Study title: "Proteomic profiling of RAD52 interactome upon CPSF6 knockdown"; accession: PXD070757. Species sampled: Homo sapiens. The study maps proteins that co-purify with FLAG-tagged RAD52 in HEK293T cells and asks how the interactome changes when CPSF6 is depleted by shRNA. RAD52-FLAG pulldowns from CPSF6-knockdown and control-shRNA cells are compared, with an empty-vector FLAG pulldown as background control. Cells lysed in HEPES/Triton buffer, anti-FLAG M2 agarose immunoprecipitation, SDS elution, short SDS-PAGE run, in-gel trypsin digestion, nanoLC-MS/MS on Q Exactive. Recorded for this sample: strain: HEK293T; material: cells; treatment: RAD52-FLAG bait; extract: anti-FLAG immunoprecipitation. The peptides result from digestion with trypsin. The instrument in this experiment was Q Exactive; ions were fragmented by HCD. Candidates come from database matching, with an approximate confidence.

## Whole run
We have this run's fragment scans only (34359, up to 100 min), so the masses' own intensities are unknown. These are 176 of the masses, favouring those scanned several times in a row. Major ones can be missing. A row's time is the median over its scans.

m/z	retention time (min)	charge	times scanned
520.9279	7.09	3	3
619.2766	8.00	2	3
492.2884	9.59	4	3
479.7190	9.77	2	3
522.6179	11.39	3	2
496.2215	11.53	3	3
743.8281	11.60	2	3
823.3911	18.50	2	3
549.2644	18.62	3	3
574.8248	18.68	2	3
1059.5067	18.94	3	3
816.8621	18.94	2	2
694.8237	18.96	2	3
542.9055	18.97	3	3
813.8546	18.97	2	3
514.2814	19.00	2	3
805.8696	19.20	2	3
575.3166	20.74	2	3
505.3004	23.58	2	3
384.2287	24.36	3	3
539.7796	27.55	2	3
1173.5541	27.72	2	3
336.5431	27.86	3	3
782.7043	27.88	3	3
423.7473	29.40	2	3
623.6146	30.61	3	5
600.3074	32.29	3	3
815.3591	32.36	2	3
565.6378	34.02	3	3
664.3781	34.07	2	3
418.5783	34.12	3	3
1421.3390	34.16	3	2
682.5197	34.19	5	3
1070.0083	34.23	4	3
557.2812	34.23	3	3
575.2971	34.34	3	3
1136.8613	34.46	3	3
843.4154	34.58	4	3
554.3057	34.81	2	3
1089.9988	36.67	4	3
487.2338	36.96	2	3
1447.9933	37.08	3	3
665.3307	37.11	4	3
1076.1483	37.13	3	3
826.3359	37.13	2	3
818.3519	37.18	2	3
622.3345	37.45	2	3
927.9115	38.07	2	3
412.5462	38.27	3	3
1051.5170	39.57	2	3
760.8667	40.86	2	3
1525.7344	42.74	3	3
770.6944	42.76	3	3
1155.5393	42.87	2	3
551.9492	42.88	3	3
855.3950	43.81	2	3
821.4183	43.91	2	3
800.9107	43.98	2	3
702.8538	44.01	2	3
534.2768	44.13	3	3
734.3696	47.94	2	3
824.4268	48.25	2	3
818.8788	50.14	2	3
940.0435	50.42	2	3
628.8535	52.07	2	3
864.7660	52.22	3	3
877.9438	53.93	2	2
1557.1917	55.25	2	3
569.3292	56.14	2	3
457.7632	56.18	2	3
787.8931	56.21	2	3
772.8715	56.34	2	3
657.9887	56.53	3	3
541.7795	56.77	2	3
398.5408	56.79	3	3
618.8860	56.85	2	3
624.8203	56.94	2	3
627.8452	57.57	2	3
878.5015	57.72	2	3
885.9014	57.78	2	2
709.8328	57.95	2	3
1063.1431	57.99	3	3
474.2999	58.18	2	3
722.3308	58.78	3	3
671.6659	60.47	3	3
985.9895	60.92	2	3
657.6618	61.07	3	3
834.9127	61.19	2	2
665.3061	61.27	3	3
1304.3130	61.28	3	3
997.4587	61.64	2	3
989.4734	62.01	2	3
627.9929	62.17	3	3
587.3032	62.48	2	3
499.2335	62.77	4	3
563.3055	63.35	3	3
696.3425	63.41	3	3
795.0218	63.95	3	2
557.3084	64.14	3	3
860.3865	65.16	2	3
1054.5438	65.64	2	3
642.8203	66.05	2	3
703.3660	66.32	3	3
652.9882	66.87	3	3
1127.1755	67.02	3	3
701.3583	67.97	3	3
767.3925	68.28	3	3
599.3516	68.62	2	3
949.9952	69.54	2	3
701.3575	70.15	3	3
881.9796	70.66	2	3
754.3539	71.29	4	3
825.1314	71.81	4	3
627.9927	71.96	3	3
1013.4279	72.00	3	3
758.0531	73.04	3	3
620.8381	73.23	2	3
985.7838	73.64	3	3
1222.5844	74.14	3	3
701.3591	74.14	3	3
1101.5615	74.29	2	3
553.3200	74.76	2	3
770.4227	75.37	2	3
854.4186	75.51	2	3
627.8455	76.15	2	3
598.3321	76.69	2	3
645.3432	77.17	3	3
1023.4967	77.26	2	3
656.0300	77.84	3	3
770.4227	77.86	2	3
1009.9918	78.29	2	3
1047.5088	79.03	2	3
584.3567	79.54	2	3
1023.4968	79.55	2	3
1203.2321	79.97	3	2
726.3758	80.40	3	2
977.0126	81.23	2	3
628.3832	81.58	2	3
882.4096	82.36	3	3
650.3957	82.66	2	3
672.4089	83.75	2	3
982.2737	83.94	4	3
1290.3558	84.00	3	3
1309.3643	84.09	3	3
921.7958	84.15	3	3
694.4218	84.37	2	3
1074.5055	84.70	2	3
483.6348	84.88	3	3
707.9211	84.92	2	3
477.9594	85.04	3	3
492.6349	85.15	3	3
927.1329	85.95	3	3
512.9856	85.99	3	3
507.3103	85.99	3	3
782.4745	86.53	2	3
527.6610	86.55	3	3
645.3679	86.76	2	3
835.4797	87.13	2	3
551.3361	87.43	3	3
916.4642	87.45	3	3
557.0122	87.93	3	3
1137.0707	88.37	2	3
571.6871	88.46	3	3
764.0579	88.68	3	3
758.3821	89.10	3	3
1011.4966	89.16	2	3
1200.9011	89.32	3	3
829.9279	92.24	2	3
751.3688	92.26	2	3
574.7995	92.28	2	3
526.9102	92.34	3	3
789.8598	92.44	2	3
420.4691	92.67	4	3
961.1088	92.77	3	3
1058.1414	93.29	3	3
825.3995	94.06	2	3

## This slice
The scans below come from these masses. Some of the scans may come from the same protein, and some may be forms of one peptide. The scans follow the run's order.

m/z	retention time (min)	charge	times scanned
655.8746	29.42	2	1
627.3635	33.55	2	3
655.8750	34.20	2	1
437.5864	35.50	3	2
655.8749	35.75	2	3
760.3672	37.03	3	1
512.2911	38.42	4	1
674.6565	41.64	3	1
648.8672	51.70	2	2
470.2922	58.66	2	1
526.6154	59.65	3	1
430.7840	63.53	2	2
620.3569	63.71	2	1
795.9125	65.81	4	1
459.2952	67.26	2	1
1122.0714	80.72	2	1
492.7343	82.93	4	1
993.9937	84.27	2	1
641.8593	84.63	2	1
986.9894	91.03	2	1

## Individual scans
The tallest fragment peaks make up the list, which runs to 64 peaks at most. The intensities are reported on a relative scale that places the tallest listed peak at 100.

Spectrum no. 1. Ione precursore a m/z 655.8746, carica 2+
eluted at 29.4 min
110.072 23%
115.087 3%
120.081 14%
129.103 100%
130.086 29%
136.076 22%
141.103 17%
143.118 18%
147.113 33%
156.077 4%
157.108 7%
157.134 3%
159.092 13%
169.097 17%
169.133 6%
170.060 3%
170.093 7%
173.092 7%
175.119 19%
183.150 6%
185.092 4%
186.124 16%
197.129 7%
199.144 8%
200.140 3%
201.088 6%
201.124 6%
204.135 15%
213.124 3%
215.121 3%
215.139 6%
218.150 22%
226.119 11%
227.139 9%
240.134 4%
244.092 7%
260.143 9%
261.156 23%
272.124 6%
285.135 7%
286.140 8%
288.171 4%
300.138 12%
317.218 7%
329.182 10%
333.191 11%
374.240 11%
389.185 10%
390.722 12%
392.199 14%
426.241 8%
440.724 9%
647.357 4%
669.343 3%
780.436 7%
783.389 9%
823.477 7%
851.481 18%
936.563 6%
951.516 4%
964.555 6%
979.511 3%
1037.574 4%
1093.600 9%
Suggested sequence: [Carbamidomethyl]-RQPILDAIEAK [possible, 40%]; RQPILD[Carbamidomethyl]AIEAK [unlikely, 35%]
The peaks do not settle the modification site.
Protein: Serine/threonine-protein kinase 4 (STK4, Q13043), if the peptide is right
Explained peaks, taking the likeliest candidate: 129.103: y1-H2O; 130.086: y1-NH3; 147.113: y1; 200.140: y2-H2O; 201.124: y2-NH3; 218.150: y2; 329.182: y3-H2O; 390.722: b6 2+; 426.241: b7 2+; 647.357: prec-NH3 2+; 780.436: b6; 823.477: a7; 851.481: b7; 936.563: a8; 964.555: b8; 1093.600: b9

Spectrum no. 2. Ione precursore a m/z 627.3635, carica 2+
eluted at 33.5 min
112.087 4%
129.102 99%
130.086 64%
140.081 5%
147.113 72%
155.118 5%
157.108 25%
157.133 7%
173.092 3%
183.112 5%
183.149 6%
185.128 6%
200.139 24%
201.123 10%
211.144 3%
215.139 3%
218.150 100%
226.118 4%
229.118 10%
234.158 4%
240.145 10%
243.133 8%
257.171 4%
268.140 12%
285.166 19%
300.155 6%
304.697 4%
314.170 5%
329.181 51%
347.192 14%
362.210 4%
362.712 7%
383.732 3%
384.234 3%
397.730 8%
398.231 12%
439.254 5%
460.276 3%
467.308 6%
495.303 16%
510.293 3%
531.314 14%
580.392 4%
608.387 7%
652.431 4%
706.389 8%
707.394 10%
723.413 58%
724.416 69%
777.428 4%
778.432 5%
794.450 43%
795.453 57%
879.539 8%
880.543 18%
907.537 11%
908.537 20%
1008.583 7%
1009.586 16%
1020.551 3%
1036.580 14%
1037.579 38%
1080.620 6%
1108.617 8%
Suggested sequence: RQPILDAIEAK [confident, 99%]
Protein: Serine/threonine-protein kinase 4 (STK4, Q13043)
Explained peaks: 112.087: imm. R-NH3; 129.102: y1-H2O; 130.086: y1-NH3; 147.113: y1; 157.133: int(AI-CO); 183.149: int(PI-CO); 185.128: int(AI); 200.139: y2-H2O; 201.123: y2-NH3; 211.144: int(PI); 215.139: int(IE-CO); 218.150: y2; 226.118: int(QP); 229.118: int(LD); 243.133: int(IE); 257.171: a2; 268.140: b2-NH3; 285.166: b2; 300.155: int(LDA); 304.697: b5 2+; 314.170: int(AIE); 329.181: y3-H2O; 347.192: y3; 362.210: b6 2+; 397.730: b7 2+; 439.254: int(PILD); 460.276: y4; 467.308: a4; 495.303: b4; 510.293: int(PILDA); 531.314: y5; 580.392: a5; 608.387: b5; 706.389: b6-NH3; 723.413: b6; 777.428: b7-NH3; 794.450: b7; 879.539: a8; 907.537: b8; 1008.583: a9; 1036.580: b9

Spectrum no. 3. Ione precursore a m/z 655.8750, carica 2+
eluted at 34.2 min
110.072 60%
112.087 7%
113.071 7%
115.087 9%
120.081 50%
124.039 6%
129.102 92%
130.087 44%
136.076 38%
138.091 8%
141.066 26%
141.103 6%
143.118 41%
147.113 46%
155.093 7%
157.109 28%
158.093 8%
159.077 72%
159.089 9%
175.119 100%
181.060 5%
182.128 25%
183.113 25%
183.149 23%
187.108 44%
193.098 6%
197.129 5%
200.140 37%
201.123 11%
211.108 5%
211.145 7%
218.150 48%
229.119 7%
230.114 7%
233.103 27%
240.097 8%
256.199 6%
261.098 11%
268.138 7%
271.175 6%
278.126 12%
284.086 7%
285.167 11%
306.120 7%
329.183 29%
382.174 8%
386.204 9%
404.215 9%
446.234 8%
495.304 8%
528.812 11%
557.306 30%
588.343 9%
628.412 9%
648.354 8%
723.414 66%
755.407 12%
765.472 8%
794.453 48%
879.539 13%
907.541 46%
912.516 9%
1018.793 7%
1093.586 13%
Compared with scan 2, this peptide measures about 57.02 Da heavier. Shared peaks include that scan's b2, b4, b6, b7, b8, y1 and y2. Moved by the same mass: that scan's y3 to 404.215, y5 to 588.343.
Suggested sequence: RQPILDAIE[Carbamidomethyl]AK [probable, 90%]
Protein: Serine/threonine-protein kinase 4 (STK4, Q13043)
Explained peaks: 112.087: imm. R-NH3; 129.102: y1-H2O; 130.087: y1-NH3; 147.113: y1; 200.140: y2-H2O; 201.123: y2-NH3; 218.150: y2; 268.138: b2-NH3; 285.167: b2; 386.204: y3-H2O; 404.215: y3; 495.304: b4; 588.343: y5; 723.414: b6; 794.453: b7; 879.539: a8; 907.541: b8

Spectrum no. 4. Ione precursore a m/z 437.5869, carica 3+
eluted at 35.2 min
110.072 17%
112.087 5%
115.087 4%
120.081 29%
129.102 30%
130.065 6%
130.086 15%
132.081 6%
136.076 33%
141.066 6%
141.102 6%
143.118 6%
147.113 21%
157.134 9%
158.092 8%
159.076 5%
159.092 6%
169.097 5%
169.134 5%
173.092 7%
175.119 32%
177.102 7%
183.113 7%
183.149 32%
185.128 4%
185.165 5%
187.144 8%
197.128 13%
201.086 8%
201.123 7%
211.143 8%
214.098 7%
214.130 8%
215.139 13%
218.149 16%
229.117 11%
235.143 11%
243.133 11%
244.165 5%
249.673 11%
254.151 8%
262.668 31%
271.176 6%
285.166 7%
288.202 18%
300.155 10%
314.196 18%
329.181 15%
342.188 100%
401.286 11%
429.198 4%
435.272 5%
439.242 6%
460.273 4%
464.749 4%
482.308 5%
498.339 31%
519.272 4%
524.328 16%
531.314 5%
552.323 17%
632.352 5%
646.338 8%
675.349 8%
Relative to scan 2, this peptide measures about 57.03 Da heavier. Shared peaks include that scan's y1, y2, y4 and y5. Moved by the same mass: scan 2's b2 to 342.188, b4 to 552.323.
Suggested sequence: [Carbamidomethyl]-RQPILDAIEAK [probable, 90%]
Protein: Serine/threonine-protein kinase 4 (STK4, Q13043)
Explained peaks: 112.087: imm. R-NH3; 129.102: y1-H2O; 130.086: y1-NH3; 147.113: y1; 201.123: y2-NH3; 214.130: b1; 218.149: y2; 300.155: int(LDA); 314.196: a2; 329.181: y3-H2O; 342.188: b2; 429.198: int(DAIE); 439.242: b3; 460.273: y4; 524.328: a4; 531.314: y5; 552.323: b4; 646.338: y6

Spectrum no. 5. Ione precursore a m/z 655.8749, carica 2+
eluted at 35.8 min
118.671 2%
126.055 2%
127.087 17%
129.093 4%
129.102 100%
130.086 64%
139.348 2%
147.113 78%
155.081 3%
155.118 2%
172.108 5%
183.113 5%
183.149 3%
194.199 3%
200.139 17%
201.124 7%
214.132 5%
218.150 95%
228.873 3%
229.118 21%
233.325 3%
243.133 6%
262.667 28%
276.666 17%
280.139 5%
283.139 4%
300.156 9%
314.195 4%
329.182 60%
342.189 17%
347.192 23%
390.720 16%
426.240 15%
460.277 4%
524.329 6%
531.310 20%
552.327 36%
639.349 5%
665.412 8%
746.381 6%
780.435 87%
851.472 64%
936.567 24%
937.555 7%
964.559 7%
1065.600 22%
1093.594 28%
Same neutral mass as scan 4, in a different charge state. Shared peaks include that scan's b1, b2, b4, y1, y2, y4 and y5.
Suggested sequence: [Carbamidomethyl]-RQPILDAIEAK [probable, 85%]
Protein: Serine/threonine-protein kinase 4 (STK4, Q13043)
Explained peaks: 129.102: y1-H2O; 130.086: y1-NH3; 147.113: y1; 200.139: y2-H2O; 201.124: y2-NH3; 214.132: b1; 218.150: y2; 229.118: int(LD); 243.133: int(IE); 300.156: int(LDA); 314.195: a2; 329.182: y3-H2O; 342.189: b2; 347.192: y3; 390.720: b6 2+; 426.240: b7 2+; 460.277: y4; 524.329: a4; 531.310: y5; 552.327: b4; 665.412: b5; 780.435: b6; 851.472: b7; 936.567: a8; 964.559: b8; 1065.600: a9; 1093.594: b9

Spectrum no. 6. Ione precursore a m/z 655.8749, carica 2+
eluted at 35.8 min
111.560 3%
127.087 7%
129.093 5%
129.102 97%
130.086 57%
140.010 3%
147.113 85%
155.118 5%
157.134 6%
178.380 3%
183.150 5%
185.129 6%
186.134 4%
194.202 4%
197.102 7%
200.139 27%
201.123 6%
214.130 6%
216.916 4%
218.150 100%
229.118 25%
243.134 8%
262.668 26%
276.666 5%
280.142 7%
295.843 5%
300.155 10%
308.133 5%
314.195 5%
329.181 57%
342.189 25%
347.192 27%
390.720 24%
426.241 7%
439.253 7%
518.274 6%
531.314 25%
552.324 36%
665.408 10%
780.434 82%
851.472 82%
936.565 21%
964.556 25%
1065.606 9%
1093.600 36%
The same precursor as scan 5 and at about the same time. Recurring here: that scan's b7, b7 2+, b8, b9, y1, y2, y3 and y5.
Suggested sequence: [Carbamidomethyl]-RQPILDAIEAK [probable, 85%]
Protein: Serine/threonine-protein kinase 4 (STK4, Q13043)
Explained peaks: 129.102: y1-H2O; 130.086: y1-NH3; 147.113: y1; 157.134: int(AI-CO); 185.129: int(AI); 186.134: a1; 200.139: y2-H2O; 201.123: y2-NH3; 214.130: b1; 218.150: y2; 229.118: int(LD); 243.134: int(IE); 300.155: int(LDA); 314.195: a2; 329.181: y3-H2O; 342.189: b2; 347.192: y3; 390.720: b6 2+; 426.241: b7 2+; 439.253: int(PILD); 531.314: y5; 552.324: b4; 665.408: b5; 780.434: b6; 851.472: b7; 936.565: a8; 964.556: b8; 1065.606: a9; 1093.600: b9

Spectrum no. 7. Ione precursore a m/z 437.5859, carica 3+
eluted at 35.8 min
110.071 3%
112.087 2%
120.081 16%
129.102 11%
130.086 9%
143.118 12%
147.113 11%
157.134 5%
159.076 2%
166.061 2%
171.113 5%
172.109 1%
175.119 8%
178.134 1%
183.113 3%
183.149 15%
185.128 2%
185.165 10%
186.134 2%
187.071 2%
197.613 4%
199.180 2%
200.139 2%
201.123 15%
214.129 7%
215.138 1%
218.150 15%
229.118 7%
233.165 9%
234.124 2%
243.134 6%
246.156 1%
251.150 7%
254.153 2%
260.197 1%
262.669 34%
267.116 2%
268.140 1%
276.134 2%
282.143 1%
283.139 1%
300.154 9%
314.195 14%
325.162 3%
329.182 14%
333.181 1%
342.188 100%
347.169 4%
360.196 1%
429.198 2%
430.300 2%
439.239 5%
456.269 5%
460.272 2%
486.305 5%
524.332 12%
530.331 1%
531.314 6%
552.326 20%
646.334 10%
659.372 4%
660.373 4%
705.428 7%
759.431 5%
Same neutral mass as scan 5, at another charge and at about the same time. Recurring here: scan 5's b1, b2, b4, y1, y2, y4 and y5.
Suggested sequence: [Carbamidomethyl]-RQPILDAIEAK [probable, 90%]
Protein: Serine/threonine-protein kinase 4 (STK4, Q13043)
Explained peaks: 112.087: imm. R-NH3; 129.102: y1-H2O; 130.086: y1-NH3; 147.113: y1; 157.134: int(AI-CO); 159.076: int(DA-CO); 185.128: int(AI); 186.134: a1; 187.071: int(DA); 200.139: y2-H2O; 201.123: y2-NH3; 214.129: b1; 215.138: int(IE-CO); 218.150: y2; 229.118: int(LD); 243.134: int(IE); 300.154: int(LDA); 314.195: a2; 325.162: b2-NH3; 329.182: y3-H2O; 342.188: b2; 429.198: int(DAIE); 439.239: b3; 460.272: y4; 524.332: a4; 531.314: y5; 552.326: b4; 646.334: y6; 759.431: y7

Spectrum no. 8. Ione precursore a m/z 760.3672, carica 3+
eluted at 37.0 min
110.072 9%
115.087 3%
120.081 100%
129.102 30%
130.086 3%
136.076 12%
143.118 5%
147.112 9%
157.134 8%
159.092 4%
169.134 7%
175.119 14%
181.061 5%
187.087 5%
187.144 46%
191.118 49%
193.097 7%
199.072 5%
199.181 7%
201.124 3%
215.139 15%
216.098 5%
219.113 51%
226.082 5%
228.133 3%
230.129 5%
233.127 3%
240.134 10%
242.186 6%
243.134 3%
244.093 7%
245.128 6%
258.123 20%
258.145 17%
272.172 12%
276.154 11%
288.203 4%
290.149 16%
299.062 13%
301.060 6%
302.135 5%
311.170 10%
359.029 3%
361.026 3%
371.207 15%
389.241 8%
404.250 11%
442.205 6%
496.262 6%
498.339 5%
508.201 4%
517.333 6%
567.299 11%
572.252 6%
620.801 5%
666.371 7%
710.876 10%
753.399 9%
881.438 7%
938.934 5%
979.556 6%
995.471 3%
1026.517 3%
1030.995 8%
Suggested sequence: FAALDNEEEDKEEEIIKEK [probable, 90%]
Protein: ATP-binding cassette sub-family F member 1 (ABCF1, Q8NE71)
Explained peaks: 120.081: imm. F; 129.102: y1-H2O; 130.086: y1-NH3; 147.112: y1; 191.118: a2; 215.139: int(EI-CO); 216.098: int(NE-CO); 219.113: b2; 226.082: int(NE-H2O); 242.186: int(IK); 243.134: int(EI); 244.093: int(NE); 258.145: y2-H2O; 276.154: y2; 290.149: b3; 404.250: y3; 517.333: y4; 938.934: y15 2+; 995.471: y16 2+; 1030.995: y17 2+

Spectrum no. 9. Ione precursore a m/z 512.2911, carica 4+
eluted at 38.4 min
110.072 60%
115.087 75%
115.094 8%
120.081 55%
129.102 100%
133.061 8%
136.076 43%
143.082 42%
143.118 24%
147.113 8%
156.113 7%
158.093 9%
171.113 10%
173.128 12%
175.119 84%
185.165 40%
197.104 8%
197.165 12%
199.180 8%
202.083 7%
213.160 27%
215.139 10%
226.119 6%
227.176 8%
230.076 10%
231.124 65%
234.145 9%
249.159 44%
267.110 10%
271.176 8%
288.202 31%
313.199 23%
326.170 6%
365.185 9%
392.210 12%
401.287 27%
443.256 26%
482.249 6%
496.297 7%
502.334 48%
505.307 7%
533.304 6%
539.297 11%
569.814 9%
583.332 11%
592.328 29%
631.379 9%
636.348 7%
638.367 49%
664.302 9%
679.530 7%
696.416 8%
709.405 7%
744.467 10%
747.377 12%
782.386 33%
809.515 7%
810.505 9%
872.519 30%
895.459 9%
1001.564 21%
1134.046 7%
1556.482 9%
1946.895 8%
Suggested sequence: AAVGRPLDKHEGALETLLR [confident, 99%]
Protein: Programmed cell death 6-interacting protein (PDCD6IP, Q8WUM4)
Explained peaks: 110.072: imm. H; 115.087: a2; 143.082: b2; 158.093: y1-NH3; 175.119: y1; 271.176: y2-NH3; 288.202: y2; 313.199: int(VGR); 326.170: int(PLD); 401.287: y3; 502.334: y4; 569.814: y10 2+; 583.332: y15 3+; 631.379: y5; 744.467: y6; 872.519: y8; 1001.564: y9

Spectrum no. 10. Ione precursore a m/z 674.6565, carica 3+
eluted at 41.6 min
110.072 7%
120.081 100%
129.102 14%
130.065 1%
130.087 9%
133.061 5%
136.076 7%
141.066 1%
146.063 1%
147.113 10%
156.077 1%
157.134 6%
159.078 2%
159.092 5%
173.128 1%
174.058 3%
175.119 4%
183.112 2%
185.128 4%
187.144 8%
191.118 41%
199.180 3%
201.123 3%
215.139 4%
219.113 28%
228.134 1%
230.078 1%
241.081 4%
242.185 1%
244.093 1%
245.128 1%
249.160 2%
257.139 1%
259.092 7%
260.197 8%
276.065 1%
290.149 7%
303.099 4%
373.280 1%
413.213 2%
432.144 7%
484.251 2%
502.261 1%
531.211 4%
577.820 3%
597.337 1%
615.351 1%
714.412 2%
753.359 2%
Compared with scan 8, the neutral mass is about 257.13 Da lighter. Recurring here: that scan's b2, b3 and y1. Shifted by that mass: that scan's y4 to 260.197 (y2 here).
Suggested sequence: FAALDNEEEDKEEEIIK [probable, 90%]
Protein: ATP-binding cassette sub-family F member 1 (ABCF1, Q8NE71)
Explained peaks: 120.081: imm. F; 129.102: y1-H2O; 130.087: y1-NH3; 147.113: y1; 157.134: int(AL-CO); 185.128: int(AL); 187.144: y3 2+; 191.118: a2; 219.113: b2; 230.078: int(DN); 241.081: int(EE-H2O); 242.185: y2-H2O; 244.093: int(NE); 259.092: int(EE); 260.197: y2; 290.149: b3; 373.280: y3

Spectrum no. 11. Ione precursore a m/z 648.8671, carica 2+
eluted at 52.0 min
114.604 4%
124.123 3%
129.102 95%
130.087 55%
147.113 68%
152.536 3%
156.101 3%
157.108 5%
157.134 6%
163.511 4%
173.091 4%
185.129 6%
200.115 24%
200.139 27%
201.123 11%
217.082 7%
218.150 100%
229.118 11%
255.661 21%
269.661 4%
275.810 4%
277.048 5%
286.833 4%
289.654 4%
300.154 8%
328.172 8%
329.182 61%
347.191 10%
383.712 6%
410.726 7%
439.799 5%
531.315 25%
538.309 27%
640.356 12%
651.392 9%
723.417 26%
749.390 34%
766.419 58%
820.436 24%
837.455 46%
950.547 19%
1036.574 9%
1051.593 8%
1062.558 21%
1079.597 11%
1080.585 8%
Against scan 5, the neutral mass is about 14.02 Da lighter. Shared peaks include that scan's y1, y2, y3 and y5. Moved by the same mass: scan 5's b1 to 200.115, b2 to 328.172, b4 to 538.309, b5 to 651.392, b6 to 766.419.
Suggested sequence: [Carbamyl]-RQPILDAIEAK [probable, 85%]
Protein: Serine/threonine-protein kinase 4 (STK4, Q13043)
Explained peaks: 129.102: y1-H2O; 130.087: y1-NH3; 147.113: y1; 157.134: int(AI-CO); 185.129: int(AI); 200.115: b1; 200.139: y2-H2O; 201.123: y2-NH3; 218.150: y2; 229.118: int(LD); 300.154: int(LDA); 328.172: b2; 329.182: y3-H2O; 347.191: y3; 383.712: b6 2+; 531.315: y5; 538.309: b4; 640.356: prec-NH3 2+; 651.392: b5; 749.390: b6-NH3; 766.419: b6; 820.436: b7-NH3; 837.455: b7; 950.547: b8; 1051.593: a9; 1062.558: b9-NH3; 1079.597: b9; 1080.585: y10-NH3

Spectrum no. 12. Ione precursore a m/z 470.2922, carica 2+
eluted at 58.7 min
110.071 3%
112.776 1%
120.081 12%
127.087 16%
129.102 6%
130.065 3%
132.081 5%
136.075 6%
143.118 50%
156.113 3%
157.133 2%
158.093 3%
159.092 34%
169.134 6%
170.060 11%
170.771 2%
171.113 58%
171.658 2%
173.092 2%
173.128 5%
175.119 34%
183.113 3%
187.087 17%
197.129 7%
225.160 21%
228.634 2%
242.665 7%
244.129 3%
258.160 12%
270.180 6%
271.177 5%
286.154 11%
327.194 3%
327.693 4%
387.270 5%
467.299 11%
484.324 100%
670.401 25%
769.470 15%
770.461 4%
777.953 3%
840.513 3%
Suggested sequence: VAVWPVLR [confident, 99%]
Protein: ATPase family gene 2 protein homolog B (AFG2B, Q9BVQ7)
Explained peaks: 143.118: a2; 158.093: y1-NH3; 159.092: imm. W; 169.134: int(PV-CO); 171.113: b2; 175.119: y1; 197.129: int(PV); 242.665: y4 2+; 258.160: int(VW-CO); 270.180: b3; 271.177: y2-NH3; 286.154: int(VW); 327.194: y5-NH3 2+; 387.270: y3; 467.299: y4-NH3; 484.324: y4; 670.401: y5; 769.470: y6; 840.513: y7

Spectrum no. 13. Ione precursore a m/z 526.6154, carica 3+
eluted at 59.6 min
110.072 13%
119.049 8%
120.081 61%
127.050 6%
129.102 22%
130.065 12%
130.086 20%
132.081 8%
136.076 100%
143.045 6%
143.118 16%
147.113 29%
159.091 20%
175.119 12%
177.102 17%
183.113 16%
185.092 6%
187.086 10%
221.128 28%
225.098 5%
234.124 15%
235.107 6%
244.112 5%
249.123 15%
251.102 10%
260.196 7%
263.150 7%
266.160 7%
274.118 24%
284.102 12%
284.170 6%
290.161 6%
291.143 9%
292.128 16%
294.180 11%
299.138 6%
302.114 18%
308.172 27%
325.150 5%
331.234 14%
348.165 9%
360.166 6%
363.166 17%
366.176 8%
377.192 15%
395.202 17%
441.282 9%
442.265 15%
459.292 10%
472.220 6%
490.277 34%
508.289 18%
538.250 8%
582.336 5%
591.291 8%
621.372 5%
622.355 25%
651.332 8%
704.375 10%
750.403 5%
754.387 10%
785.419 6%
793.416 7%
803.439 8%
Suggested sequence: [Carbamidomethyl]-LHSLLGDYYQAIK [likely, 65%]; LH[Carbamidomethyl]SLLGDYYQAIK [unlikely, 5%]
The peaks do not settle the modification site.
Protein: Eukaryotic translation initiation factor 3 subunit L (EIF3L, Q9Y262), if the peptide is right
Explained peaks, taking the likeliest candidate: 110.072: imm. H; 129.102: y1-H2O; 130.086: y1-NH3; 136.076: imm. Y; 143.118: a1; 147.113: y1; 225.098: int(HS); 260.196: y2; 290.161: b2-H2O; 292.128: int(YQ); 308.172: b2; 331.234: y3; 363.166: int(YQA); 377.192: b3-H2O; 395.202: b3; 441.282: y4-H2O; 442.265: y4-NH3; 459.292: y4; 490.277: b4-H2O; 508.289: b4; 621.372: b5; 622.355: y5; 785.419: y6; 793.416: b7

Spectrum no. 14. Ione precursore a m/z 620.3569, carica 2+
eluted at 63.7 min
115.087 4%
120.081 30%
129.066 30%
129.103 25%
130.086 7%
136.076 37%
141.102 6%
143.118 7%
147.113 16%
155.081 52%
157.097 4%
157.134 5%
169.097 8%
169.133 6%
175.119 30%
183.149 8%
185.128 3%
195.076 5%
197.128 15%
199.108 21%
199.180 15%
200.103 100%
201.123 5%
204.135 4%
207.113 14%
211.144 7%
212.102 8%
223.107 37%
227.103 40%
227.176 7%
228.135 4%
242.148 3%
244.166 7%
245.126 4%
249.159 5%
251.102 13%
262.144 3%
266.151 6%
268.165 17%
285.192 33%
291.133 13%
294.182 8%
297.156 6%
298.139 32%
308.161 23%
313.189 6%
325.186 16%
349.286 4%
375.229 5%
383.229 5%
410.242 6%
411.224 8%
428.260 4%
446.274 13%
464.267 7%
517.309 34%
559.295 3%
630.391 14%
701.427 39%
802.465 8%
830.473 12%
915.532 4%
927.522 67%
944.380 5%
Suggested sequence: AGALPEAIAALSR [confident, 99%]
Protein: Tubulin epsilon and delta complex protein 1 (TEDC1, Q86SX3)
Explained peaks: 129.066: b2; 175.119: y1; 200.103: b3; 242.148: int(GAL); 245.126: y2-NH3; 285.192: a4; 298.139: int(PEA); 313.189: b4; 375.229: y3; 410.242: b5; 411.224: int(ALPE); 428.260: y4-H2O; 446.274: y4; 464.267: y9 2+; 517.309: y5; 630.391: y6; 701.427: y7; 830.473: y8; 927.522: y9

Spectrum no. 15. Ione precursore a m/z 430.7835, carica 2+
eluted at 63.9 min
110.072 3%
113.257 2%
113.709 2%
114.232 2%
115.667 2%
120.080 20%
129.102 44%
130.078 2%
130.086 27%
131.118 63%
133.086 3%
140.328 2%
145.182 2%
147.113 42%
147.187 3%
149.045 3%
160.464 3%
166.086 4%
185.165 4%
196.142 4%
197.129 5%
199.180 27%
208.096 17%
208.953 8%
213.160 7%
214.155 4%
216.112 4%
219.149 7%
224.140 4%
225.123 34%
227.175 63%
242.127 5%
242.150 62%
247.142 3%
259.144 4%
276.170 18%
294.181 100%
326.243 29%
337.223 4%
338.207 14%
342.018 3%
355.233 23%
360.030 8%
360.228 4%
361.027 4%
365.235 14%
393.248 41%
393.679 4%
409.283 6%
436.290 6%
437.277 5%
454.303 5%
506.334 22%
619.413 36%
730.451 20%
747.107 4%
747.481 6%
Suggested sequence: IQLLVFK [confident, 99%]
Protein: Eukaryotic translation initiation factor 3 subunit L (EIF3L, Q9Y262)
Explained peaks: 120.080: imm. F; 129.102: y1-H2O; 130.086: y1-NH3; 147.113: y1; 185.165: int(LV-CO); 199.180: int(LL-CO); 213.160: int(LV); 214.155: a2; 219.149: int(VF-CO); 224.140: b2-H2O; 225.123: b2-NH3; 227.175: int(LL); 242.150: b2; 247.142: int(VF); 276.170: y2-H2O; 294.181: y2; 326.243: int(LLV); 337.223: b3-H2O; 338.207: b3-NH3; 355.233: b3; 360.228: int(LVF); 393.248: y3; 454.303: int(QLLV); 506.334: y4; 619.413: y5; 730.451: y6-NH3; 747.481: y6

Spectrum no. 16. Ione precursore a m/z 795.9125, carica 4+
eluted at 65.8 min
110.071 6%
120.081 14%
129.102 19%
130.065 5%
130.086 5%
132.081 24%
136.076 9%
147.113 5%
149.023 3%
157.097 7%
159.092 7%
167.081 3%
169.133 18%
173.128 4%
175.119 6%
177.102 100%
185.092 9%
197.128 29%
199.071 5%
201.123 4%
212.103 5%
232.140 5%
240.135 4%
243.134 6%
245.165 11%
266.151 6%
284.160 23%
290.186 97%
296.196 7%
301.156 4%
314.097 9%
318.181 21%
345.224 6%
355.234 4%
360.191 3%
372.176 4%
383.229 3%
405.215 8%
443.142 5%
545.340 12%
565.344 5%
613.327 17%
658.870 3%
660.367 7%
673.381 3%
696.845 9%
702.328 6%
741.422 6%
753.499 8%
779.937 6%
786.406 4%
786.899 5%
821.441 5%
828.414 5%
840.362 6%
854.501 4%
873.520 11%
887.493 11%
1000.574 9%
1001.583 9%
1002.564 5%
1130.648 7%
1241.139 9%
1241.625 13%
Suggested sequence: [Carbamidomethyl]-FLSPVVPNYDNVHPNYHKEPFLQQLK [unlikely, 35%]
Protein: Eukaryotic translation initiation factor 3 subunit L (EIF3L, Q9Y262), if the peptide is right
Explained peaks: 110.071: imm. H; 120.081: imm. F; 129.102: y1-H2O; 130.086: y1-NH3; 136.076: imm. Y; 147.113: y1; 157.097: int(SP-CO); 167.081: int(SP-H2O); 169.133: int(PV-CO); 173.128: int(LS-CO); 177.102: a1; 185.092: int(SP); 197.128: int(PV); 201.123: int(LS); 212.103: int(PN); 266.151: int(SPV-H2O); 284.160: int(SPV); 290.186: a2; 296.196: int(PVV); 318.181: b2; 383.229: int(SPVV); 405.215: b3; 821.441: y13 2+; 873.520: y7; 1002.564: y8; 1130.648: y9

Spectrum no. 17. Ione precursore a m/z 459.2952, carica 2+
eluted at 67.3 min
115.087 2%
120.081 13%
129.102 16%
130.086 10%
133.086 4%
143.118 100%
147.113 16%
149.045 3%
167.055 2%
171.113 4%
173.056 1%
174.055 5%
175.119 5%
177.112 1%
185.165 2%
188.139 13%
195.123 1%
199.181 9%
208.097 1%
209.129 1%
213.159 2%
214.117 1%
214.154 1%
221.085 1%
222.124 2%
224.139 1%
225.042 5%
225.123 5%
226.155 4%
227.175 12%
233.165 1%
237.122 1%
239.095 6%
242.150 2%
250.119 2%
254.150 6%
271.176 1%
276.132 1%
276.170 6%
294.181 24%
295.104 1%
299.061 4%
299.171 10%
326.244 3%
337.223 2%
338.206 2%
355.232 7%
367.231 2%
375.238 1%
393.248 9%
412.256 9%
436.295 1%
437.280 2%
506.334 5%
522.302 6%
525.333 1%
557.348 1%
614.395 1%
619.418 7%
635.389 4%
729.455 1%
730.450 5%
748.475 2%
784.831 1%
Against scan 15, this peptide measures about 57.02 Da heavier. The peaks in common include scan 15's y1, y2, y3, y4 and y5. Shifted by that mass: scan 15's b2 to 299.171, b3 to 412.256.
Suggested sequence: [Carbamidomethyl]-IQLLVFK [probable, 90%]
Protein: Eukaryotic translation initiation factor 3 subunit L (EIF3L, Q9Y262)
Explained peaks: 120.081: imm. F; 129.102: y1-H2O; 130.086: y1-NH3; 143.118: a1; 147.113: y1; 171.113: b1; 185.165: int(LV-CO); 199.181: int(LL-CO); 213.159: int(LV); 214.154: int(QL-CO); 227.175: int(LL); 242.150: int(QL); 271.176: a2; 276.170: y2-H2O; 294.181: y2; 299.171: b2; 326.244: int(LLV); 355.232: int(QLL); 375.238: y3-H2O; 393.248: y3; 412.256: b3; 506.334: y4; 525.333: b4; 619.418: y5; 730.450: y6-NH3

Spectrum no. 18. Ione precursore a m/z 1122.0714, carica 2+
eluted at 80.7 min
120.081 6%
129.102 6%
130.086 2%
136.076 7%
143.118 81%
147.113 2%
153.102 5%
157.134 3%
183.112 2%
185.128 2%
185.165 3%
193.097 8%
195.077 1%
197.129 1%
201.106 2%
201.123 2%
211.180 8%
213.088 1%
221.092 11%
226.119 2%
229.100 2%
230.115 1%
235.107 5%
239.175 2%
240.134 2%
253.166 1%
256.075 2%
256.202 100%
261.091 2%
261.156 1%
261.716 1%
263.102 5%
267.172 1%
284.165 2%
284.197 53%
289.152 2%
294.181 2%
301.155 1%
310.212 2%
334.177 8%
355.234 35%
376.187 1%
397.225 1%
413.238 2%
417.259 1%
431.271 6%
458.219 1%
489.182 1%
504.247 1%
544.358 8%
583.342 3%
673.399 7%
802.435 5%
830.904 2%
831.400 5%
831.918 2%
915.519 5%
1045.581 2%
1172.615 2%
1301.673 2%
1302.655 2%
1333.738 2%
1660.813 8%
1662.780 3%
Suggested sequence: [Carbamidomethyl]-LLALDPMMEQEIEEIRQK [likely, 70%]
Protein: Serine/threonine-protein kinase 4 (STK4, Q13043), if the peptide is right
Explained peaks: 129.102: y1-H2O; 130.086: y1-NH3; 143.118: a1; 147.113: y1; 157.134: int(LA-CO); 185.128: int(LA); 201.106: int(PM-CO); 213.088: int(DP); 229.100: int(PM); 256.202: a2; 261.091: int(ME); 284.197: b2; 355.234: b3; 413.238: int(LALD); 431.271: y3; 489.182: int(PMME); 544.358: y4; 583.342: b5; 673.399: y5; 802.435: y6; 830.904: y13 2+; 915.519: y7; 1172.615: y9; 1301.673: y10; 1660.813: y13

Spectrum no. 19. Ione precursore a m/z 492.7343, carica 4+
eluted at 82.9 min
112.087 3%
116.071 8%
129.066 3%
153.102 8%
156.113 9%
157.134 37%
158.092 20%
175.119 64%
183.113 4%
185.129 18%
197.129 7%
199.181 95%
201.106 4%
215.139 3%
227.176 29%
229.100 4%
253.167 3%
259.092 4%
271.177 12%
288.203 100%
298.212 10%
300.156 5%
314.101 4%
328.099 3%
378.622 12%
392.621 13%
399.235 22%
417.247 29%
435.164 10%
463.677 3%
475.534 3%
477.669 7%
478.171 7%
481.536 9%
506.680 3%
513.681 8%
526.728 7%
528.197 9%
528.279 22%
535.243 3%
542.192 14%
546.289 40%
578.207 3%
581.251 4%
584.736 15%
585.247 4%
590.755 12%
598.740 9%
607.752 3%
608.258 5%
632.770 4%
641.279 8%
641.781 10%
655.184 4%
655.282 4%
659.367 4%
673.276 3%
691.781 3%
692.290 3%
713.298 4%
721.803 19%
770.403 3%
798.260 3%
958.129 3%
Suggested sequence: LLALDPMMEQEIEEIR, carrying a calcium ion in place of two protons (+37.947 Da) at an undetermined site [probable, 90%]
Protein: Serine/threonine-protein kinase 4 (STK4, Q13043)
Explained peaks: 112.087: imm. R-NH3; 157.134: int(LA-CO); 158.092: y1-NH3; 175.119: y1; 185.129: int(LA); 199.181: a2; 201.106: int(PM-CO); 227.176: b2; 229.100: int(PM); 259.092: int(EE); 271.177: y2-NH3; 288.203: y2; 298.212: b3; 300.156: int(ALD); 399.235: y3-H2O; 417.247: y3; 528.279: y4-H2O; 546.289: y4; 607.752: y9 2+; 659.367: y5; 673.276: y10 2+; 721.803: y11 2+; 770.403: y6-H2O

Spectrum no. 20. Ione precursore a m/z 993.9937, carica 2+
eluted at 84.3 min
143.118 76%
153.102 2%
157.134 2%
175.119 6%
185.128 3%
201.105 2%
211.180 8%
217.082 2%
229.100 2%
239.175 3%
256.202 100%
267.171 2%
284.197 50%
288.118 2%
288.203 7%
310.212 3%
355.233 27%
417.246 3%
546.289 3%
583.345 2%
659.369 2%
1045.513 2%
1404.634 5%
Compared with scan 19, the neutral mass is about 19.06 Da heavier. Recurring here: that scan's y1, y2, y3, y4 and y5.
Suggested sequence: [Carbamidomethyl]-LLALDPMMEQEIEEIR [likely, 70%]
Protein: Serine/threonine-protein kinase 4 (STK4, Q13043), if the peptide is right
Explained peaks: 143.118: a1; 157.134: int(LA-CO); 175.119: y1; 185.128: int(LA); 201.105: int(PM-CO); 229.100: int(PM); 256.202: a2; 284.197: b2; 288.203: y2; 355.233: b3; 417.246: y3; 546.289: y4; 583.345: b5; 659.369: y5; 1045.513: y8

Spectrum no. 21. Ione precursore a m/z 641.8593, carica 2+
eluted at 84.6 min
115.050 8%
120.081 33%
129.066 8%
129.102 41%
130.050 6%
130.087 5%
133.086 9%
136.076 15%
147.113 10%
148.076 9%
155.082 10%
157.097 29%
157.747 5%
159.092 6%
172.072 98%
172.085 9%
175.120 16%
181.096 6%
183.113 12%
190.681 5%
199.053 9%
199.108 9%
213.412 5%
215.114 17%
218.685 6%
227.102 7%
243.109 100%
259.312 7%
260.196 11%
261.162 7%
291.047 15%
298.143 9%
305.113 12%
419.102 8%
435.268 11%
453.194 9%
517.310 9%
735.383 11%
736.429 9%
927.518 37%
Against scan 14, this peptide measures about 43.00 Da heavier. The peaks in common include scan 14's y1, y5 and y9. Shifted by that mass: scan 14's b2 to 172.072, b3 to 243.109.
Suggested sequence: [Carbamyl]-AGALPEAIAALSR [probable, 85%]
Protein: Tubulin epsilon and delta complex protein 1 (TEDC1, Q86SX3)
Explained peaks: 115.050: b1; 129.066: int(GA); 172.072: b2; 175.120: y1; 199.108: int(PE-CO); 215.114: a3; 227.102: int(PE); 243.109: b3; 298.143: int(PEA); 517.310: y5; 927.518: y9

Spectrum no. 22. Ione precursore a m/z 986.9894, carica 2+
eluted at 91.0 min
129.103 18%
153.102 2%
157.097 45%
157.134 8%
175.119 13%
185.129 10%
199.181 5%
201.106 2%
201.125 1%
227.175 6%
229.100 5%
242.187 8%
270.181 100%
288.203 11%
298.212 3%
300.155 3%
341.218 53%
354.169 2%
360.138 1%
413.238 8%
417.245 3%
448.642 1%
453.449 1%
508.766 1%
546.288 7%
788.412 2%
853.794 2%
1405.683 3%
Against scan 19, the neutral mass is about 5.06 Da heavier. Recurring here: that scan's y1, y2, y3 and y4.
Suggested sequence: [Carbamyl]-LLALDPMMEQEIEEIR [probable, 90%]
Protein: Serine/threonine-protein kinase 4 (STK4, Q13043)
Explained peaks: 129.103: a1; 157.097: b1; 157.134: int(LA-CO); 175.119: y1; 185.129: int(LA); 201.106: int(PM-CO); 229.100: int(PM); 242.187: a2; 270.181: b2; 288.203: y2; 298.212: int(LAL); 300.155: int(ALD); 341.218: b3; 360.138: int(PMM); 413.238: int(LALD); 417.245: y3; 546.288: y4; 788.412: y6

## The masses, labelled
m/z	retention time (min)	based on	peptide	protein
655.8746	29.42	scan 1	[Carbamidomethyl]-RQPILDAIEAK (only a guess)	STK4, if the peptide is right
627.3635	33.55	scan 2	RQPILDAIEAK	STK4
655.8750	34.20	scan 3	RQPILDAIE[Carbamidomethyl]AK	STK4
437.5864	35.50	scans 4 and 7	[Carbamidomethyl]-RQPILDAIEAK	STK4
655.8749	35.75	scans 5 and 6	[Carbamidomethyl]-RQPILDAIEAK	STK4
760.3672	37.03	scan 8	FAALDNEEEDKEEEIIKEK	ABCF1
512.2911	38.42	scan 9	AAVGRPLDKHEGALETLLR	PDCD6IP
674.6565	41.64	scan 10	FAALDNEEEDKEEEIIK	ABCF1
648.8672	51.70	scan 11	[Carbamyl]-RQPILDAIEAK	STK4
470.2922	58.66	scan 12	VAVWPVLR	AFG2B
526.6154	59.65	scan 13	[Carbamidomethyl]-LHSLLGDYYQAIK (uncertain)	EIF3L, if the peptide is right
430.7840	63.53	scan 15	IQLLVFK	EIF3L
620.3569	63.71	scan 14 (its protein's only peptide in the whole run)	AGALPEAIAALSR	TEDC1 (rests on one peptide)
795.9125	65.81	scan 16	[Carbamidomethyl]-FLSPVVPNYDNVHPNYHKEPFLQQLK (only a guess)	EIF3L, if the peptide is right
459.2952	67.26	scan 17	[Carbamidomethyl]-IQLLVFK	EIF3L
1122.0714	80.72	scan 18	[Carbamidomethyl]-LLALDPMMEQEIEEIRQK (uncertain)	STK4, if the peptide is right
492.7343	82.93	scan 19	LLALDPMMEQEIEEIR + a calcium ion in place of two protons (+37.947 Da) (site open)	STK4
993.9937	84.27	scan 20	[Carbamidomethyl]-LLALDPMMEQEIEEIR (uncertain)	STK4, if the peptide is right
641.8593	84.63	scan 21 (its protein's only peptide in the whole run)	[Carbamyl]-AGALPEAIAALSR	TEDC1 (rests on one peptide)
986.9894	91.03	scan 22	[Carbamyl]-LLALDPMMEQEIEEIR	STK4

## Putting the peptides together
- Scans 2, 3, 4, 5, 6, 7, 11, 19 and 22: 2 peptides of Serine/threonine-protein kinase 4 (STK4, Q13043). These scans cover residues 448-463 and 470-480 of its 487 residues. Scans 1, 18 and 20 may belong here too.
- Scans 8 and 10: 2 peptides of ATP-binding cassette sub-family F member 1 (ABCF1, Q8NE71). These scans cover residues 193-211 of its 845 residues.